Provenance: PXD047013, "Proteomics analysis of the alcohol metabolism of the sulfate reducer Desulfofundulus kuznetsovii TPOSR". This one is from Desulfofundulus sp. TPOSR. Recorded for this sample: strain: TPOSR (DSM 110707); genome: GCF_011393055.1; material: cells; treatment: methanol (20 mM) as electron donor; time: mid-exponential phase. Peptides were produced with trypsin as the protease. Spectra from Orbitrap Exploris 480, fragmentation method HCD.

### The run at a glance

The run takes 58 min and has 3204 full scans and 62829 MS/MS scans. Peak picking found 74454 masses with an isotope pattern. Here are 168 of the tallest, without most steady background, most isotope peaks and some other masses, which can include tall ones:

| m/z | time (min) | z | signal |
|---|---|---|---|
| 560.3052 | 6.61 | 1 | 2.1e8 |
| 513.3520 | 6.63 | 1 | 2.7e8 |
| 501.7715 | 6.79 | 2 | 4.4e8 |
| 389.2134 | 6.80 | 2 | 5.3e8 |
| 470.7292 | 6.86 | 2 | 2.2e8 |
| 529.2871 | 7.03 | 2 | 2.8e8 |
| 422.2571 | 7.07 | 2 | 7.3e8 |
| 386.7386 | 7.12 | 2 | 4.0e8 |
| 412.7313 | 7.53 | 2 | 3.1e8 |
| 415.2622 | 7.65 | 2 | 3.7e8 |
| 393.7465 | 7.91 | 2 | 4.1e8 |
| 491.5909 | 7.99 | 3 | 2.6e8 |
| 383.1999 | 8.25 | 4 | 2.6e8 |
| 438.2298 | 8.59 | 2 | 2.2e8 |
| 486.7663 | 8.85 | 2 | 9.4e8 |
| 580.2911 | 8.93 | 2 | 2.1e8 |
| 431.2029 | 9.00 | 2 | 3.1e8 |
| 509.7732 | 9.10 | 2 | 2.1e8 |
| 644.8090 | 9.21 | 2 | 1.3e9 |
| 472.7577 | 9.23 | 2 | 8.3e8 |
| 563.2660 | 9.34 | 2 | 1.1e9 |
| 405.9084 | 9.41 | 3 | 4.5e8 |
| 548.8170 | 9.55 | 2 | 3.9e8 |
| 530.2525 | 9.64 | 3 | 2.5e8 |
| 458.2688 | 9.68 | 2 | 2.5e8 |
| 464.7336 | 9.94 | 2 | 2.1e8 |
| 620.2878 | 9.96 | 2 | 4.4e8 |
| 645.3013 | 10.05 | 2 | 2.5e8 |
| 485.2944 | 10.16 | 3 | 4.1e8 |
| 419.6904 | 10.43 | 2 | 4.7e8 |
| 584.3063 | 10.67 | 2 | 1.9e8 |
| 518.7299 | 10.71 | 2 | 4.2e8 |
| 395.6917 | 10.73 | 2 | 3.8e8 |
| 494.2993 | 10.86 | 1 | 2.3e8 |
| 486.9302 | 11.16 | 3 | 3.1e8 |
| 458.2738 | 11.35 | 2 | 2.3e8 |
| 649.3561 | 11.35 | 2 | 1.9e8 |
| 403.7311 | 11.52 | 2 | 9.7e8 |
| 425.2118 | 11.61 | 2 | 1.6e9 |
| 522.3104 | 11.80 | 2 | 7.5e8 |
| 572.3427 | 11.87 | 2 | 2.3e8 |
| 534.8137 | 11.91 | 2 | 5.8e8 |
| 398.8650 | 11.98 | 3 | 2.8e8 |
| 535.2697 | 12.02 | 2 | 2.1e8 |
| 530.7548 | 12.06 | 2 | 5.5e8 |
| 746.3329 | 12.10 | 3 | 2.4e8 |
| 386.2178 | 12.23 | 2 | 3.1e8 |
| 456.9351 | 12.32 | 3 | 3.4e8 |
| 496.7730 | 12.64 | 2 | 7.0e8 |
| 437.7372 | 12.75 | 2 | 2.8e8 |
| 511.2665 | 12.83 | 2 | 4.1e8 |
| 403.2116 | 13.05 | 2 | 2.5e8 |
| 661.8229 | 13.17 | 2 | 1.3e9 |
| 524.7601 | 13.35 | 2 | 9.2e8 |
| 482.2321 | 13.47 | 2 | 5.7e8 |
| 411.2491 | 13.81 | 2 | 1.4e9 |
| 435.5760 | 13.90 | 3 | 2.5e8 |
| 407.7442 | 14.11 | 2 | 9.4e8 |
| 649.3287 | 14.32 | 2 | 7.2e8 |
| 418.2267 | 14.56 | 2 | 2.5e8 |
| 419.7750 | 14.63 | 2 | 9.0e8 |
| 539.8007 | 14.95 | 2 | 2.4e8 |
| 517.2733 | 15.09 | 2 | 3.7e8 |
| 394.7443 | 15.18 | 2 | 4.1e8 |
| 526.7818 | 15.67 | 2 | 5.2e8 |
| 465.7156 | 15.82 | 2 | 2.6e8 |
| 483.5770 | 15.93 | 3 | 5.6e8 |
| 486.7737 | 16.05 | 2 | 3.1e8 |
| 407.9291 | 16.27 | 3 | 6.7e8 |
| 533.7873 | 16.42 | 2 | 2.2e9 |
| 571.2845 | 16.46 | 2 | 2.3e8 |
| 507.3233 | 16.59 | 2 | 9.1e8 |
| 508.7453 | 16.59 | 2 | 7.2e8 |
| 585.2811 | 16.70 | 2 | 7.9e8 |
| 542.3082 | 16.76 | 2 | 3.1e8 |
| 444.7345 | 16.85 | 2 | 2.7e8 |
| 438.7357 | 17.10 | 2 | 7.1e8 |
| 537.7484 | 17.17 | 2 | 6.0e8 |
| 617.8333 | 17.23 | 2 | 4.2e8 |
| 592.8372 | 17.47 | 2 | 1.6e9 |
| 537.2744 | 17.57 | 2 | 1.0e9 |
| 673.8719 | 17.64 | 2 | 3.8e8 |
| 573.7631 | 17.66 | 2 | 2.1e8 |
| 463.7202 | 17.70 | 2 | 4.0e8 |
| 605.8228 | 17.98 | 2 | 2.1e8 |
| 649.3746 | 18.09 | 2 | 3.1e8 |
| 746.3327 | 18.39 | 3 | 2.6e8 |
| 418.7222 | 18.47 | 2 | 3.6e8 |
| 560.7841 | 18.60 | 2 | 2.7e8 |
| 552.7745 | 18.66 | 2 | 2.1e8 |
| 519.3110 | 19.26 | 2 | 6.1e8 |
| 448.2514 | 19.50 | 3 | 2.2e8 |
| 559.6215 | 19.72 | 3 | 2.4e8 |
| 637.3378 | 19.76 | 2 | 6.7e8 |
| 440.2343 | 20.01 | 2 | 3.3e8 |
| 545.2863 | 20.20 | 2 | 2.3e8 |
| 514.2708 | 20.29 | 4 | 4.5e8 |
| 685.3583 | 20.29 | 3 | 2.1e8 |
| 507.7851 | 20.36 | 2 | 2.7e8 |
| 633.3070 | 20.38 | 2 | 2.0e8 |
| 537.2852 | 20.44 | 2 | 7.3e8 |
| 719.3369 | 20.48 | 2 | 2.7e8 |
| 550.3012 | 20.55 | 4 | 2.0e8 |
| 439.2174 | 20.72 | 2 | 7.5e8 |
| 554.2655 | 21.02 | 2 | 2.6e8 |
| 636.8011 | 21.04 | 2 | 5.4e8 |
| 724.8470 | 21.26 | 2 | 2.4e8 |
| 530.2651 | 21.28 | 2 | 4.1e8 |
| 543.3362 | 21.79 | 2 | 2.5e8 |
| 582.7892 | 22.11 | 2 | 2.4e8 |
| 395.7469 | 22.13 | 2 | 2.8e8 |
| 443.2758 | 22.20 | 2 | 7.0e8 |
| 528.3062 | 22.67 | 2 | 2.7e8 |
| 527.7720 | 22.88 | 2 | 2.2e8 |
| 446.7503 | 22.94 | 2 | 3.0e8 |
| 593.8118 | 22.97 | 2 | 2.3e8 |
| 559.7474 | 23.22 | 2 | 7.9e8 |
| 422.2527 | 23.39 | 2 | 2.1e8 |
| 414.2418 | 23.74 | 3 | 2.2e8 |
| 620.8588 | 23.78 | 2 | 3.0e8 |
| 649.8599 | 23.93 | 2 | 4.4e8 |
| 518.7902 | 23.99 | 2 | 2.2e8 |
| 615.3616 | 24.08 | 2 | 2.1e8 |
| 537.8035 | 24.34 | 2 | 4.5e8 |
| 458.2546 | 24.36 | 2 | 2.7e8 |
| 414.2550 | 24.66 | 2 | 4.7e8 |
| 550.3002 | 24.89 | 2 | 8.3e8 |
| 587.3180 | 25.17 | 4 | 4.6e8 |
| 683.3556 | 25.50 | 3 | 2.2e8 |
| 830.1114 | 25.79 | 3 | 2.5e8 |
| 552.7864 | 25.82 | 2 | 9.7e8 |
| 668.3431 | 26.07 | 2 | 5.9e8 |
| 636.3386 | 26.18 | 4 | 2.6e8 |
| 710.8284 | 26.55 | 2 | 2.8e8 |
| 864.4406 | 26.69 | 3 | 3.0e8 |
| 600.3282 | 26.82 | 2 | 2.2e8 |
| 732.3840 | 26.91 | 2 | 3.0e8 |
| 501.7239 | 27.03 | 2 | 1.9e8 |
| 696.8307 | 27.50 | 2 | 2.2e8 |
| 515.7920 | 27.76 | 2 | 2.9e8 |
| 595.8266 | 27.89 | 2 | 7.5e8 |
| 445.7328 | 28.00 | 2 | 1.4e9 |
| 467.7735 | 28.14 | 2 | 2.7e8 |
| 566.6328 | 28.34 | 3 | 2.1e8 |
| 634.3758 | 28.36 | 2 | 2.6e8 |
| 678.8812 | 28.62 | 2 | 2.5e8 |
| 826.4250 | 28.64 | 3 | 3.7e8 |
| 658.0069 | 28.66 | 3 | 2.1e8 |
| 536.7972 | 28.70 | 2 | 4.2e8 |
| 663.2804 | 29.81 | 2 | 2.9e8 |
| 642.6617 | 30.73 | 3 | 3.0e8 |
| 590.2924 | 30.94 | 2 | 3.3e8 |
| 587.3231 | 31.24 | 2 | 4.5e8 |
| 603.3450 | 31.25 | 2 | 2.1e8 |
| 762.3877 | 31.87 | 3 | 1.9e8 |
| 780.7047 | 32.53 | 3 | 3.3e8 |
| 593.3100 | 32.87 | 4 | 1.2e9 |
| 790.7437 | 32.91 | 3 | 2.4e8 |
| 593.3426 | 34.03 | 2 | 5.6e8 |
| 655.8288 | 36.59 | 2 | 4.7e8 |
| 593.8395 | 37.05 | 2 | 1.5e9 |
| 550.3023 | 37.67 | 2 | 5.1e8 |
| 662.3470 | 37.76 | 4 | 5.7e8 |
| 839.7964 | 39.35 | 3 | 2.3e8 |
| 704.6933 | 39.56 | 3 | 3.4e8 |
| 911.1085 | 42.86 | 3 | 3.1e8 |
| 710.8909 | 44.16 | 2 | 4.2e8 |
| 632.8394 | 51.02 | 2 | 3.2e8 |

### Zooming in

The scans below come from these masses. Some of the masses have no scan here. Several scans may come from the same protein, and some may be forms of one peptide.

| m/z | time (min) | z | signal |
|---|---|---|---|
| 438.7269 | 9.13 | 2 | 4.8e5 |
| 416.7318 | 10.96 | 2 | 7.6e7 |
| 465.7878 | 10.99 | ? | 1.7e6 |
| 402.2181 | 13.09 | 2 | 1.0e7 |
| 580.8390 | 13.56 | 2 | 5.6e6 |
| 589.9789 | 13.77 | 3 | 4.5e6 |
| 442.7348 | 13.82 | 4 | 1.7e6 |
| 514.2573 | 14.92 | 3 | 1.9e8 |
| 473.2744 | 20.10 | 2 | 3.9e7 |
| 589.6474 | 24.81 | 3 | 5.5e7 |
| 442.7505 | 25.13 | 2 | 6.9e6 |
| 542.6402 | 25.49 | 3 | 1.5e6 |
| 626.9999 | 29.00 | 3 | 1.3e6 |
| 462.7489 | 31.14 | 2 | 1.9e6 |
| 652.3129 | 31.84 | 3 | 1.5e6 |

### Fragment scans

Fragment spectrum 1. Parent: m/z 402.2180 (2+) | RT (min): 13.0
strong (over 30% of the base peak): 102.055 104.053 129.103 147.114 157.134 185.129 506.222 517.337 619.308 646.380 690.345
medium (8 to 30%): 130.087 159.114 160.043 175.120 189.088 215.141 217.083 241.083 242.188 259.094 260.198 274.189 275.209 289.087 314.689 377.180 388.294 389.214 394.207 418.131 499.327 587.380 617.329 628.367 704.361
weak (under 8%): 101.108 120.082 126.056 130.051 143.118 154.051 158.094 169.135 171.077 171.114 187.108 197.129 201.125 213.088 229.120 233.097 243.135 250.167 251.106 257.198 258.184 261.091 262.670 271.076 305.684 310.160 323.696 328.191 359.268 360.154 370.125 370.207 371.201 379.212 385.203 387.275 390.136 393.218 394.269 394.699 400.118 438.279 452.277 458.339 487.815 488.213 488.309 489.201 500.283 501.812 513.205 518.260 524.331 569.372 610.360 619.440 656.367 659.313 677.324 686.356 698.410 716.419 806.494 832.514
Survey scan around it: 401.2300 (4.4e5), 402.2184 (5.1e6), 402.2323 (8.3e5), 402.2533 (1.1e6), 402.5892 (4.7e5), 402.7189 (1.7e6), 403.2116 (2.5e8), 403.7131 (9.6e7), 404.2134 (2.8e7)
Proposed sequence: LALESDR [0.95]
Source protein: Putative adenylylsulfate reductase-associated electron transfer protein QmoB (SAMN02745219_03060, A0A1M6L585, Desulfofundulus thermosubterraneus)
Assignments: imm E (102.055), a2 (157.134), y1-17 (158.094), y1 (175.120), b2 (185.129), y5(2+) (310.160), y3-17 (360.154), y3 (377.180), y4-18 (488.213), y4-17 (489.201), y4 (506.222), y5 (619.308), y6 (690.345)

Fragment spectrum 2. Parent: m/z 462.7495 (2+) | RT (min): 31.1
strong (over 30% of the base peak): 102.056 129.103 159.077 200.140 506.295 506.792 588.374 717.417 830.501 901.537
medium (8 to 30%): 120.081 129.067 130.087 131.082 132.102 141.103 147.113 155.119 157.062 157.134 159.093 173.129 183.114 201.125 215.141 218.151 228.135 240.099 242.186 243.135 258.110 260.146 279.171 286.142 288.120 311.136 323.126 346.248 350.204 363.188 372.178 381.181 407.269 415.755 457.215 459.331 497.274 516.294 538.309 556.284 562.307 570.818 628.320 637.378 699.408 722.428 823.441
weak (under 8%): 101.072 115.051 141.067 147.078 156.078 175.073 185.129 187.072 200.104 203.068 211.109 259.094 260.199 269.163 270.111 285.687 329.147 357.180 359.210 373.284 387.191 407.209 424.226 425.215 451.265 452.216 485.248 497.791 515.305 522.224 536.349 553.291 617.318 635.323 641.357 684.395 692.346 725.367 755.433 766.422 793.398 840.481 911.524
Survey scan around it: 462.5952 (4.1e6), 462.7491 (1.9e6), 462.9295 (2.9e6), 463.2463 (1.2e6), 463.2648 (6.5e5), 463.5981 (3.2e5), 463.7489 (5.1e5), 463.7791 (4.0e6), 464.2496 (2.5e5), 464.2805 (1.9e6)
Proposed sequence: TGEVMKFL [0.90]
Source protein: Putative pyruvate formate lyase activating enzyme (SAMN02745219_02347, A0A1M6IJB3, Desulfofundulus thermosubterraneus)
Assignments: imm E (102.056), imm F (120.081), a2 (131.082), y1 (132.102), b2-18 (141.067), b2 (159.077), b3-18 (270.111), y2 (279.171), b3 (288.120), b4 (387.191), y3 (407.269), y4 (538.309), b6-18 (628.320), y5 (637.378), y6 (766.422), b7 (793.398), y7 (823.441)

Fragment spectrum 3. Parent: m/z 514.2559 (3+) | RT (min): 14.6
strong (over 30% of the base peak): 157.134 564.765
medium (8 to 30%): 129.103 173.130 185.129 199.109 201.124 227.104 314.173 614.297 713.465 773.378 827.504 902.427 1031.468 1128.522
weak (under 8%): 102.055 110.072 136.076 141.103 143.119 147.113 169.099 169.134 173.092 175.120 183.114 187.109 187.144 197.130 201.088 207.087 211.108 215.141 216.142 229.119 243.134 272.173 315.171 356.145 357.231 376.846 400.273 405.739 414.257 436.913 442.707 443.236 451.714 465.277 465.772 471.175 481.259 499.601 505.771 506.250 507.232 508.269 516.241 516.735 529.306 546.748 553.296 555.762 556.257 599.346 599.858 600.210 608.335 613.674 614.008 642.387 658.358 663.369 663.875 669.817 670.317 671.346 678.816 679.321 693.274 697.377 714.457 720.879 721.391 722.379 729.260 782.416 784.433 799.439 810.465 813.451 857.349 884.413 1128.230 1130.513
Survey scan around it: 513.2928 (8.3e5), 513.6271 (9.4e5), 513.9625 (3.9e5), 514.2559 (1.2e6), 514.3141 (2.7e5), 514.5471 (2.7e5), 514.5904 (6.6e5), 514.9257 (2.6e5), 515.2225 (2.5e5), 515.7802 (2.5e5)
Proposed sequence: AIEVPEEDEEKPR [0.99]
Source protein: Putative adenylylsulfate reductase-associated electron transfer protein QmoB (SAMN02745219_03060, A0A1M6L585, Desulfofundulus thermosubterraneus)
Assignments: imm E (102.055), a2 (157.134), int. VP-28 (169.134), y1 (175.120), b2 (185.129), int. VP (197.130), int. PE-28 (199.109), int. EV-28 (201.124), int. EV-18 (211.108), int. IE-28 (215.141), int. PE (227.104), int. EV (229.119), int. IE (243.134), y2 (272.173), b3 (314.173), int. PEE (356.145), y3 (400.273), y7-18(2+) (442.707), y7(2+) (451.714), int. PEED (471.175), y8-18(2+) (507.232), y8(2+) (516.241), y4 (529.306), y9-18(2+) (555.762), y9-17(2+) (556.257), y9(2+) (564.765), y10(2+) (614.297), y5 (658.358), y11-18(2+) (669.817), y11-17(2+) (670.317), y11(2+) (678.816), y11(2+) 13C (679.321), int. PEEDEE (729.260), y6 (773.378), y7-18 (884.413), y7 (902.427), y8 (1031.468), y9 (1128.522)

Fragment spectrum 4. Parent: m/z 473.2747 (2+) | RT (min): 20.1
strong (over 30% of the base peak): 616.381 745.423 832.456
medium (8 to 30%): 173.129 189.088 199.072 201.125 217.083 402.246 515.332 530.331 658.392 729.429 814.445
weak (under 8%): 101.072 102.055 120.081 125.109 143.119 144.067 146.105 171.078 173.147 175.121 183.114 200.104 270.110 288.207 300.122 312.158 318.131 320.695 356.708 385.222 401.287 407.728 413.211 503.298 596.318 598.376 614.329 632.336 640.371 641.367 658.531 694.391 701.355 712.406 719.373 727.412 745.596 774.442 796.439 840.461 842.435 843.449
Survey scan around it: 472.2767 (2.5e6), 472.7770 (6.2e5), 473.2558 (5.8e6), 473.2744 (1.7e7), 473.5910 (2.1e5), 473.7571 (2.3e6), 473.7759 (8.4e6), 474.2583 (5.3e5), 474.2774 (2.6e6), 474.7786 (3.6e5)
Proposed sequence: ISETLNRL [0.99]
Source protein: Putative adenylylsulfate reductase-associated electron transfer protein QmoB (SAMN02745219_03060, A0A1M6L585, Desulfofundulus thermosubterraneus)
Assignments: imm E (102.055), a2 (173.129), b2-18 (183.114), int. SE-28 (189.088), int. SE-18 (199.072), b2 (201.125), int. SE (217.083), y2 (288.207), int. SET-18 (300.122), b3-18 (312.158), int. SET (318.131), y3-17 (385.222), y3 (402.246), b7(2+) (407.728), y4 (515.332), y5-18 (598.376), y5 (616.381), y6-18 (727.412), y6 (745.423), b7-18 (796.439), b7 (814.445), y7 (832.456)

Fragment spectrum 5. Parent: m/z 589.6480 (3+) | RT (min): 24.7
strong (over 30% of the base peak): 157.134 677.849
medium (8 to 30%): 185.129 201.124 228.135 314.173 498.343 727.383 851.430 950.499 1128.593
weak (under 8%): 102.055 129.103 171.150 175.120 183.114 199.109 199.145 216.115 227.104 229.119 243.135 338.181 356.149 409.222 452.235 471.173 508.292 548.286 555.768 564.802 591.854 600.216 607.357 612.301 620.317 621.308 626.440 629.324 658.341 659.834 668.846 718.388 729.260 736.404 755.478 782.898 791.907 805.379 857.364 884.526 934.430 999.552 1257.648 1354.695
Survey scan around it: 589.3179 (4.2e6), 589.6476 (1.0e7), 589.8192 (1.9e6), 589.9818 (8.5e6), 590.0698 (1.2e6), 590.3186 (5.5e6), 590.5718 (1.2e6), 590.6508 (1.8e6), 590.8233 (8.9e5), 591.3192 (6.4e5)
Compared with scan 3, the neutral mass is about 226.18 Da heavier. The peaks in common include that scan's b2 and b3. Shifted by that mass: scan 3's y2 to 498.343 (y4 here), y3 to 626.440 (y5 here), y4 to 755.478 (y6 here), y5 to 884.526 (y7 here), y6 to 999.552 (y8 here).
Proposed sequence: AIEVPEEDEEKPRIL [0.99]
Source protein: Putative adenylylsulfate reductase-associated electron transfer protein QmoB (SAMN02745219_03060, A0A1M6L585, Desulfofundulus thermosubterraneus)
Assignments: imm E (102.055), a2 (157.134), b2 (185.129), int. PE-28 (199.109), int. EV-28 (201.124), int. PE (227.104), int. EV (229.119), int. IE (243.135), b3 (314.173), int. PEE (356.149), int. PEED (471.173), y4 (498.343), y9(2+) (564.802), int. PEEDE (600.216), y10-18(2+) (620.317), y5 (626.440), y10(2+) (629.324), y11-18(2+) (668.846), y11(2+) (677.849), y12(2+) (727.383), int. PEEDEE (729.260), y6 (755.478), y13-18(2+) (782.898), y13(2+) (791.907), y7 (884.526), y8 (999.552), y9 (1128.593), y10 (1257.648), y11 (1354.695)

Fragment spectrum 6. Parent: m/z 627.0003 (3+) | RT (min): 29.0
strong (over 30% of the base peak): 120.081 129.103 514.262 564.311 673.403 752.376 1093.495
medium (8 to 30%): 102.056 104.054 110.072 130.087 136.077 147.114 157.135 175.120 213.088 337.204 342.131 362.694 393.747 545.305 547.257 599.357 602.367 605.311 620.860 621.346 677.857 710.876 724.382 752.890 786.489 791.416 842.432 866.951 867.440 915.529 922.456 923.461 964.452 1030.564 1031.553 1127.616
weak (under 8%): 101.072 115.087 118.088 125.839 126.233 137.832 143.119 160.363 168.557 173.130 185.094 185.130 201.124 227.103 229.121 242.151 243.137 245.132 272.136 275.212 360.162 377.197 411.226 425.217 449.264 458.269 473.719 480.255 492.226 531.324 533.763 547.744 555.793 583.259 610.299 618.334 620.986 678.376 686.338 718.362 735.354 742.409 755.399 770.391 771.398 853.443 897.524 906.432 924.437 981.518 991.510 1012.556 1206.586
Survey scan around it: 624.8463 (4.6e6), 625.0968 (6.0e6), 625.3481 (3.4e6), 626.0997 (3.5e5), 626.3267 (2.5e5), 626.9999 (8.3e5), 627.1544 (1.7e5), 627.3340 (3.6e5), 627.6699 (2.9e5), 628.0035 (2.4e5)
Proposed sequence: GYRDLFPDELAARVEK [0.99]
Source protein: Putative pyruvate formate lyase activating enzyme (SAMN02745219_02347, A0A1M6IJB3, Desulfofundulus thermosubterraneus)
Assignments: imm E (102.056), imm F (120.081), y1-18 (129.103), y1-17 (130.087), imm Y (136.077), y1 (147.114), int. LA-28 (157.135), int. PD-28 (185.094), int. LA (185.130), int. DL-28 (201.124), int. PD (213.088), int. DL (229.121), int. EL (243.137), int. FP (245.132), int. RD (272.136), y6(2+) (337.204), int. PDE (342.131), b3-17 (360.162), b3 (377.197), y7(2+) (393.747), b7(2+) (425.217), y8-18(2+) (449.264), y8(2+) (458.269), b8-18(2+) (473.719), b4 (492.226), y4 (531.324), b9(2+) (547.257), y10-17(2+) (555.793), y10(2+) (564.311), y5 (602.367), b5 (605.311), precursor-18(3+) (620.986), y6 (673.403), a6 (724.382), b6-17 (735.354), b6 (752.376), b13(2+) (752.890), y7 (786.489), b15(2+) (866.951), y8-18 (897.524), y8 (915.529), b8 (964.452), y9-18 (1012.556), y9 (1030.564), b9 (1093.495), y10 (1127.616), b10 (1206.586)

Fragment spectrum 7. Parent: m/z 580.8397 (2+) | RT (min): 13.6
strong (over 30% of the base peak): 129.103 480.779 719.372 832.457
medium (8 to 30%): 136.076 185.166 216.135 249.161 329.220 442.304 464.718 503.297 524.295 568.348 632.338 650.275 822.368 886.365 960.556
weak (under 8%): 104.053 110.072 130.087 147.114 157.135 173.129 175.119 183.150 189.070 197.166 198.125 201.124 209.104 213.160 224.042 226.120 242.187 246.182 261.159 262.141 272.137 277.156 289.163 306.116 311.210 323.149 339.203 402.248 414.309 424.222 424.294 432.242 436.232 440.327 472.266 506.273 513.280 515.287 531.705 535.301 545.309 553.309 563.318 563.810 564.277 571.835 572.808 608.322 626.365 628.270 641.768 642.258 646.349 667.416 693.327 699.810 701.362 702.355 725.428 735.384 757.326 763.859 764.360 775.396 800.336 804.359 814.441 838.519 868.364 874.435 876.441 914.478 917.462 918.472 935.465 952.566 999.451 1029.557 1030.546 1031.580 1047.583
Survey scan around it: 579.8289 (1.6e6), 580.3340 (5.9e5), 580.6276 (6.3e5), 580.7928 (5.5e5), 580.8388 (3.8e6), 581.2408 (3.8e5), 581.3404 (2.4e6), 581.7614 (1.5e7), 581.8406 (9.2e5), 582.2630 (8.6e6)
Proposed sequence: LSKISETLNR [0.99]
Source protein: Putative adenylylsulfate reductase-associated electron transfer protein QmoB (SAMN02745219_03060, A0A1M6L585, Desulfofundulus thermosubterraneus)
Assignments: a2 (173.129), y1 (175.119), int. SK-18 (198.125), b2 (201.124), int. SK (216.135), int. KI (242.187), y2-17 (272.137), y2 (289.163), b3-18 (311.210), b3 (329.220), y3 (402.248), a4 (414.309), b4-18 (424.294), b4 (442.304), y8-17(2+) (472.266), y8(2+) (480.779), y4 (503.297), y9-18(2+) (515.287), y9(2+) (524.295), precursor-18(2+) (571.835), y5 (632.338), y6-18 (701.362), y6 (719.372), y7-18 (814.441), y7 (832.457), y8 (960.556), y9 (1047.583)
Likely co-fragmented peptide: YIEEGM[+15.9949]YGGK, 2+, precursor 581.76. Ions: y1 (147.114), y3 (261.159), b2 (277.156), y4 (424.222), y7 (757.326), y8 (886.365), y9 (999.451)

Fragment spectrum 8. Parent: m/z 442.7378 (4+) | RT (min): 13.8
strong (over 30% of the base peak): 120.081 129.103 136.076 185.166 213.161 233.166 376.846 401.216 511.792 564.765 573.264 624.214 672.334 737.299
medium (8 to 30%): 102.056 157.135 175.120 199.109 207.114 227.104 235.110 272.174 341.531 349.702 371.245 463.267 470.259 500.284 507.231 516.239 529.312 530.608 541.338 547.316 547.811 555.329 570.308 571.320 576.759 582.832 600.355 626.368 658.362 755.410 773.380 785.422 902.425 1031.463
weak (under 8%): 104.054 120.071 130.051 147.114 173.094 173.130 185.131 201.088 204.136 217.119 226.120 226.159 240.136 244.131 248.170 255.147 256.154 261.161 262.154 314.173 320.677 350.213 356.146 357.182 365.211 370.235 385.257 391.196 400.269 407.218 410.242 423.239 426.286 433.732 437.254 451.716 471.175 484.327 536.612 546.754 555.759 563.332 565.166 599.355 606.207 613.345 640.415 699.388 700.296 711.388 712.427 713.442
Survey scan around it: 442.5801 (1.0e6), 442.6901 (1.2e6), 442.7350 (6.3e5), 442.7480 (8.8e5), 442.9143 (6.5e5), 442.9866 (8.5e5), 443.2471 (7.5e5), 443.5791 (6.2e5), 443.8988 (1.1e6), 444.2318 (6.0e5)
Relative to scan 3, this peptide measures about 227.18 Da heavier. The peaks in common include that scan's y4, y5, y6, y7, y7(2+), y8, y8(2+) and y9(2+). Moved by the same mass: scan 3's b3 to 541.338 (b5 here).
Proposed sequence: VKAIEVPEEDEEKPR [0.99]
Source protein: Putative adenylylsulfate reductase-associated electron transfer protein QmoB (SAMN02745219_03060, A0A1M6L585, Desulfofundulus thermosubterraneus)
Assignments: imm E (102.056), y1 (175.120), y2-17 (255.147), y4-18(2+) (256.154), y2 (272.174), y5-18(2+) (320.677), y9(3+) (376.846), y3 (400.269), y7(2+) (451.716), y8-18(2+) (507.231), y8(2+) (516.239), y4 (529.312), b5 (541.338), y9-18(2+) (555.759), y9(2+) (564.765), y5 (658.362), y6 (773.380), y7 (902.425), y8 (1031.463)

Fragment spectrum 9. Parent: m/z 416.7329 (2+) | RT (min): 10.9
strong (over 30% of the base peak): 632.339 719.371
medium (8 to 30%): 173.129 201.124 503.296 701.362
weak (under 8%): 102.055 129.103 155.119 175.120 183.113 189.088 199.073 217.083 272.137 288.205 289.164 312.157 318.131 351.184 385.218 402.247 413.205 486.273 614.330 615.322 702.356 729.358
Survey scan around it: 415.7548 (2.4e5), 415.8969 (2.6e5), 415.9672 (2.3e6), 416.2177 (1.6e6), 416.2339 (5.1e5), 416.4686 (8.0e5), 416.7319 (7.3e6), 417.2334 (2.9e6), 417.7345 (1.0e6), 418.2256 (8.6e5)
Relative to scan 4, this peptide measures about 113.08 Da lighter. Shared peaks include that scan's b2. Moved by the same mass: scan 4's y2 to 175.120 (y1 here), y3 to 289.164 (y2 here), y4 to 402.247 (y3 here), y5 to 503.296 (y4 here), y6 to 632.339 (y5 here).
Proposed sequence: ISETLNR [0.99]
Source protein: Putative adenylylsulfate reductase-associated electron transfer protein QmoB (SAMN02745219_03060, A0A1M6L585, Desulfofundulus thermosubterraneus)
Assignments: imm E (102.055), a2 (173.129), y1 (175.120), b2-18 (183.113), int. SE-28 (189.088), int. SE-18 (199.073), b2 (201.124), int. SE (217.083), y2-17 (272.137), y2 (289.164), b3-18 (312.157), int. SET (318.131), y6-18(2+) (351.184), y3-17 (385.218), y3 (402.247), b4-18 (413.205), y4-17 (486.273), y4 (503.296), y5-18 (614.330), y5 (632.339), y6-18 (701.362), y6 (719.371)

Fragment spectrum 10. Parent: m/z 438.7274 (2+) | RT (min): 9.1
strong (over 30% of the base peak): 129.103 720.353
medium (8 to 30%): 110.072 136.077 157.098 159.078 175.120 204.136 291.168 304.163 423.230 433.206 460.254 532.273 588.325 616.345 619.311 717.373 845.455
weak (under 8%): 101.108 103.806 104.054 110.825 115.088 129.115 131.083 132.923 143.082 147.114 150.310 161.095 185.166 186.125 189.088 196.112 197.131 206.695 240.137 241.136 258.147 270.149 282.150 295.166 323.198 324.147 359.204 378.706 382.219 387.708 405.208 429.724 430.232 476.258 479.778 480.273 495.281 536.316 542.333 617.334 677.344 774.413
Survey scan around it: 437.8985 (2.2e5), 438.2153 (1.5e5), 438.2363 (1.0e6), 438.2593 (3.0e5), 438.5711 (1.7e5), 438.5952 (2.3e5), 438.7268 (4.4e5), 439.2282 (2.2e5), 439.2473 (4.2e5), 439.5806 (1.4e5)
Proposed sequence: GVTSVEER [0.99]
Source protein: Cell shape-determining protein MreB (mreB, A0A1M6HPR8, Desulfofundulus thermosubterraneus)
Assignments: a2 (129.103), imm R (129.115), b2 (157.098), y1 (175.120), int. TS (189.088), b3-18 (240.137), b3 (258.147), y2 (304.163), precursor-18(2+) (429.724), y3 (433.206), y4 (532.273), y5 (619.311), y6 (720.353)

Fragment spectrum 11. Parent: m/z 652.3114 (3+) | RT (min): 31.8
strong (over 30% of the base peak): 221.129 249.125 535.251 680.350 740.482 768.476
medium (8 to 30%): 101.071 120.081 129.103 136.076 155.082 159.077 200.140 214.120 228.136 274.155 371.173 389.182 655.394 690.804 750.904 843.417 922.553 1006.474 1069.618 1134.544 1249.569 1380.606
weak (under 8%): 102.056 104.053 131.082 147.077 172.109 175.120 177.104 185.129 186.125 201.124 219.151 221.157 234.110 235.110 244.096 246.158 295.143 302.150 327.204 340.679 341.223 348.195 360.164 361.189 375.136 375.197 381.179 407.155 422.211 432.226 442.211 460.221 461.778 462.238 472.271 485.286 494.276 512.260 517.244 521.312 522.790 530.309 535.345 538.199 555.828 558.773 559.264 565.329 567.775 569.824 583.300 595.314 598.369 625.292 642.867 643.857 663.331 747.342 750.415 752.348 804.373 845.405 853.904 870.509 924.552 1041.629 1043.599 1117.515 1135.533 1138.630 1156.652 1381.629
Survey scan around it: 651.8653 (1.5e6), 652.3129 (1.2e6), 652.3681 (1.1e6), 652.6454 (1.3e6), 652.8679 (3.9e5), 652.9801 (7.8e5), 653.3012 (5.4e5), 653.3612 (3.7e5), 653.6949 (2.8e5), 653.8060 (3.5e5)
Proposed sequence: TFVNIMDQYYPAHEAR [0.99]
Source protein: Putative pyruvate formate lyase activating enzyme (SAMN02745219_02347, A0A1M6IJB3, Desulfofundulus thermosubterraneus)
Assignments: imm Q (101.071), imm E (102.056), imm M (104.053), imm F (120.081), imm Y (136.076), y1 (175.120), int. VN-28 (186.125), int. NI-28 (200.140), int. VN (214.120), a2 (221.129), int. NI (228.136), int. DQ (244.096), y2 (246.158), b2 (249.125), int. VNI (327.204), y6(2+) (340.679), b3 (348.195), int. IMD (360.164), int. FVN (361.189), int. MDQ (375.136), y3 (375.197), y7(2+) (422.211), b4 (462.238), y4 (512.260), int. MDQY (538.199), y9-18(2+) (558.773), y9-17(2+) (559.264), y9(2+) (567.775), y5 (583.300), y10(2+) (625.292), y6-17 (663.331), y6 (680.350), y11(2+) (690.804), y12(2+) (747.342), y13(2+) (804.373), y7 (843.417), y14-17(2+) (845.405), y14(2+) (853.904), y8 (1006.474), y9-17 (1117.515), y9 (1134.544), y10 (1249.569), y11 (1380.606)

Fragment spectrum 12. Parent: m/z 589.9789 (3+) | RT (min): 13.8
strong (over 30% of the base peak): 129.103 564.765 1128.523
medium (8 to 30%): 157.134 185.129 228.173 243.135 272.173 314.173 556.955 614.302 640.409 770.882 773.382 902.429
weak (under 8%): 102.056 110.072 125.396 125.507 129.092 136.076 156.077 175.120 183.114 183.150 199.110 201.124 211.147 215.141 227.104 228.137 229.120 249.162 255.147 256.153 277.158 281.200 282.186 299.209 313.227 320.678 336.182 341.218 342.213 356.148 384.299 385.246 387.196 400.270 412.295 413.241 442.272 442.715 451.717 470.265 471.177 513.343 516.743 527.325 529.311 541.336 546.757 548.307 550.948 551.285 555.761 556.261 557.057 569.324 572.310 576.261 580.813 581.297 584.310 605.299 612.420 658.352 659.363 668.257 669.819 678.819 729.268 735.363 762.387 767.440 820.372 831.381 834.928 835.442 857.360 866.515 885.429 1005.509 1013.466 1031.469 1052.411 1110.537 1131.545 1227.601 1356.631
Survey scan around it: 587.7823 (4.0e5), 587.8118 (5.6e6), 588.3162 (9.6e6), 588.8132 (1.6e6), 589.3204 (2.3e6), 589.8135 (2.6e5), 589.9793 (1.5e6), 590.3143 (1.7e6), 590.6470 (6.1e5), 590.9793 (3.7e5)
Same neutral mass as scan 8, in a different charge state and at about the same time. The peaks in common include that scan's y3, y4, y5, y6, y7, y7(2+), y8 and y9(2+).
Proposed sequence: VKAIEVPEEDEEKPR [0.99]
Source protein: Putative adenylylsulfate reductase-associated electron transfer protein QmoB (SAMN02745219_03060, A0A1M6L585, Desulfofundulus thermosubterraneus)
Assignments: imm E (102.056), int. AI-28 (157.134), y1 (175.120), int. AI (185.129), int. PE-28 (199.110), int. EV-28 (201.124), b2-17 (211.147), int. IE-28 (215.141), int. PE (227.104), b2 (228.173), int. EV (229.120), int. IE (243.135), y2-17 (255.147), y4-18(2+) (256.153), y2 (272.173), b3-18 (281.200), b3-17 (282.186), b3 (299.209), int. KAI (313.227), int. AIE (314.173), y5-18(2+) (320.678), int. PEE (356.148), a4 (384.299), y6(2+) (387.196), y3 (400.270), b4 (412.295), int. AIEV (413.241), y7-18(2+) (442.715), y7(2+) (451.717), int. PEED (471.177), a5 (513.343), y4 (529.311), b5 (541.336), y9-18(2+) (555.761), y9-18(2+) 13C (556.261), y14(3+) (556.955), y9(2+) (564.765), precursor-17(3+) (584.310), y10-18(2+) (605.299), y10(2+) (614.302), b6 (640.409), y5 (658.352), y11-18(2+) (669.819), y11(2+) (678.819), y12(2+) (735.363), y13(2+) (770.882), y6 (773.382), y14(2+) (834.928), b8 (866.515), y7 (902.429), y8-18 (1013.466), y8 (1031.469), y9 (1128.523), y10 (1227.601), y11 (1356.631)

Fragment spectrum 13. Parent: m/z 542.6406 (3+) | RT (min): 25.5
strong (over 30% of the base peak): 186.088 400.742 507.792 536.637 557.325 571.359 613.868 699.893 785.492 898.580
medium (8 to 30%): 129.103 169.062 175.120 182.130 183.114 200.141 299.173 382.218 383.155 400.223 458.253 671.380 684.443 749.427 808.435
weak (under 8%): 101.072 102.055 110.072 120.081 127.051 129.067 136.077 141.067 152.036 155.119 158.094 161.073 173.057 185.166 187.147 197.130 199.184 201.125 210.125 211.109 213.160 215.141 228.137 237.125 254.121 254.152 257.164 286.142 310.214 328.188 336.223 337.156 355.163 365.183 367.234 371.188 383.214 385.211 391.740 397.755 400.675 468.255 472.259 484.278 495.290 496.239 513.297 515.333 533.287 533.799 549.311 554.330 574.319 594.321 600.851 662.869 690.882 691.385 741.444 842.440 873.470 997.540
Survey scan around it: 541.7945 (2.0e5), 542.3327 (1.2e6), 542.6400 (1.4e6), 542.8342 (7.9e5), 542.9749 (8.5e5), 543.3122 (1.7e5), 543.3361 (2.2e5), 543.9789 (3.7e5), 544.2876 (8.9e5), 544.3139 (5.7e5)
Proposed sequence: QVGDLVVDERGIAVR [0.99]
Source protein: Putative pyruvate formate lyase activating enzyme (SAMN02745219_02347, A0A1M6IJB3, Desulfofundulus thermosubterraneus)
Assignments: a1 (101.072), imm E (102.055), y1-17 (158.094), int. GD (173.057), y1 (175.120), int. LV-28 (185.166), a2 (200.141), b2-18 (210.125), b2-17 (211.109), int. LV (213.160), b2 (228.137), a3 (257.164), int. GDL (286.142), int. DLV (328.188), y6(2+) (336.223), b4-17 (383.155), int. VGDL (385.211), y7-18(2+) (391.740), y7(2+) (400.742), y8(2+) (458.253), b5-17 (496.239), y9(2+) (507.792), y5 (515.333), precursor-18(3+) (536.637), y10(2+) (557.325), y11(2+) (613.868), y12-17(2+) (662.869), y12(2+) (671.380), y13-18(2+) (690.882), y13-17(2+) (691.385), y13(2+) (699.893), y14(2+) (749.427), y9-17 (997.540)

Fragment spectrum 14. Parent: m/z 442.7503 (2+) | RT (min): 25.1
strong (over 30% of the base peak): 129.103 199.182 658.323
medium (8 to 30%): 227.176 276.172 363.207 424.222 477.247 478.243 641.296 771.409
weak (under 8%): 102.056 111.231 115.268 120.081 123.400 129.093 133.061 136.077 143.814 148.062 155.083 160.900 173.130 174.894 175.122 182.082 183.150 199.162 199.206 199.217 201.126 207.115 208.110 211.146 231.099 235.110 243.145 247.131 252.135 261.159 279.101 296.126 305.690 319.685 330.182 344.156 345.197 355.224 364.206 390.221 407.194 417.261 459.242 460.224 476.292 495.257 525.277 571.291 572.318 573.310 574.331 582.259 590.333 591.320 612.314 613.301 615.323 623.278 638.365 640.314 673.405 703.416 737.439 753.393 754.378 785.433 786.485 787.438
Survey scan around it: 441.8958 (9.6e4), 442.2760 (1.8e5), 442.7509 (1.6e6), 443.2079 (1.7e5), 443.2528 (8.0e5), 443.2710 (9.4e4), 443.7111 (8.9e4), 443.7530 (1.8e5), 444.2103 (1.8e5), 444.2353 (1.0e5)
Proposed sequence: IISFKNY [0.99]
Source protein: Putative adenylylsulfate reductase-associated electron transfer protein QmoB (SAMN02745219_03060, A0A1M6L585, Desulfofundulus thermosubterraneus)
Assignments: imm F (120.081), imm Y (136.077), int. IS-28 (173.130), y1 (182.082), a2 (199.182), int. IS (201.126), int. SF-28 (207.115), b2 (227.176), int. SF (235.110), int. KN (243.145), int. FK (276.172), y2-17 (279.101), y2 (296.126), int. SFK-18 (345.197), int. SFK (363.207), y3-17 (407.194), y3 (424.222), int. ISFK (476.292), int. SFKN (477.247), y4 (571.291), y5-18 (640.314), y5-17 (641.296), y5 (658.323), b6 (703.416), y6-18 (753.393), y6-17 (754.378), y6 (771.409)

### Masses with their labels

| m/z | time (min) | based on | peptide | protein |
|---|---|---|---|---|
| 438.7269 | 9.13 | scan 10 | GVTSVEER | mreB |
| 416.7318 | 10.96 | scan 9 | ISETLNR | Putative adenylylsulfate reductase-associated electron transfer protein QmoB (A0A1M6L585) |
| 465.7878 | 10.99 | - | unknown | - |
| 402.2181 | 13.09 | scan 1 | LALESDR | Putative adenylylsulfate reductase-associated electron transfer protein QmoB (A0A1M6L585) |
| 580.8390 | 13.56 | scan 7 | LSKISETLNR | Putative adenylylsulfate reductase-associated electron transfer protein QmoB (A0A1M6L585) |
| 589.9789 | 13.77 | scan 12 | VKAIEVPEEDEEKPR | Putative adenylylsulfate reductase-associated electron transfer protein QmoB (A0A1M6L585) |
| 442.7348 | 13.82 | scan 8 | VKAIEVPEEDEEKPR | Putative adenylylsulfate reductase-associated electron transfer protein QmoB (A0A1M6L585) |
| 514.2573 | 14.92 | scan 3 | AIEVPEEDEEKPR | Putative adenylylsulfate reductase-associated electron transfer protein QmoB (A0A1M6L585) |
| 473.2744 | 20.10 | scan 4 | ISETLNRL | Putative adenylylsulfate reductase-associated electron transfer protein QmoB (A0A1M6L585) |
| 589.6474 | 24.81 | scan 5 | AIEVPEEDEEKPRIL | Putative adenylylsulfate reductase-associated electron transfer protein QmoB (A0A1M6L585) |
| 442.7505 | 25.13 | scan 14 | IISFKNY | Putative adenylylsulfate reductase-associated electron transfer protein QmoB (A0A1M6L585) |
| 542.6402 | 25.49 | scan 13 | QVGDLVVDERGIAVR | Putative pyruvate formate lyase activating enzyme (A0A1M6IJB3) |
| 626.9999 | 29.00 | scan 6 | GYRDLFPDELAARVEK | Putative pyruvate formate lyase activating enzyme (A0A1M6IJB3) |
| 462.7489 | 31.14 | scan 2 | TGEVMKFL | Putative pyruvate formate lyase activating enzyme (A0A1M6IJB3) |
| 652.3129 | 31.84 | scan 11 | TFVNIMDQYYPAHEAR | Putative pyruvate formate lyase activating enzyme (A0A1M6IJB3) |

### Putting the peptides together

- Scans 1, 3, 4, 5, 7, 8, 9, 12 and 14: 8 peptides of Putative adenylylsulfate reductase-associated electron transfer protein QmoB (SAMN02745219_03060, A0A1M6L585, Desulfofundulus thermosubterraneus). These scans cover residues 574-580, 589-605 and 684-700 of its 736 residues.
- Scans 2, 6, 11 and 13: 4 peptides of Putative pyruvate formate lyase activating enzyme (SAMN02745219_02347, A0A1M6IJB3, Desulfofundulus thermosubterraneus). These scans cover residues 2-17, 206-220, 236-243 and 251-266 of its 297 residues.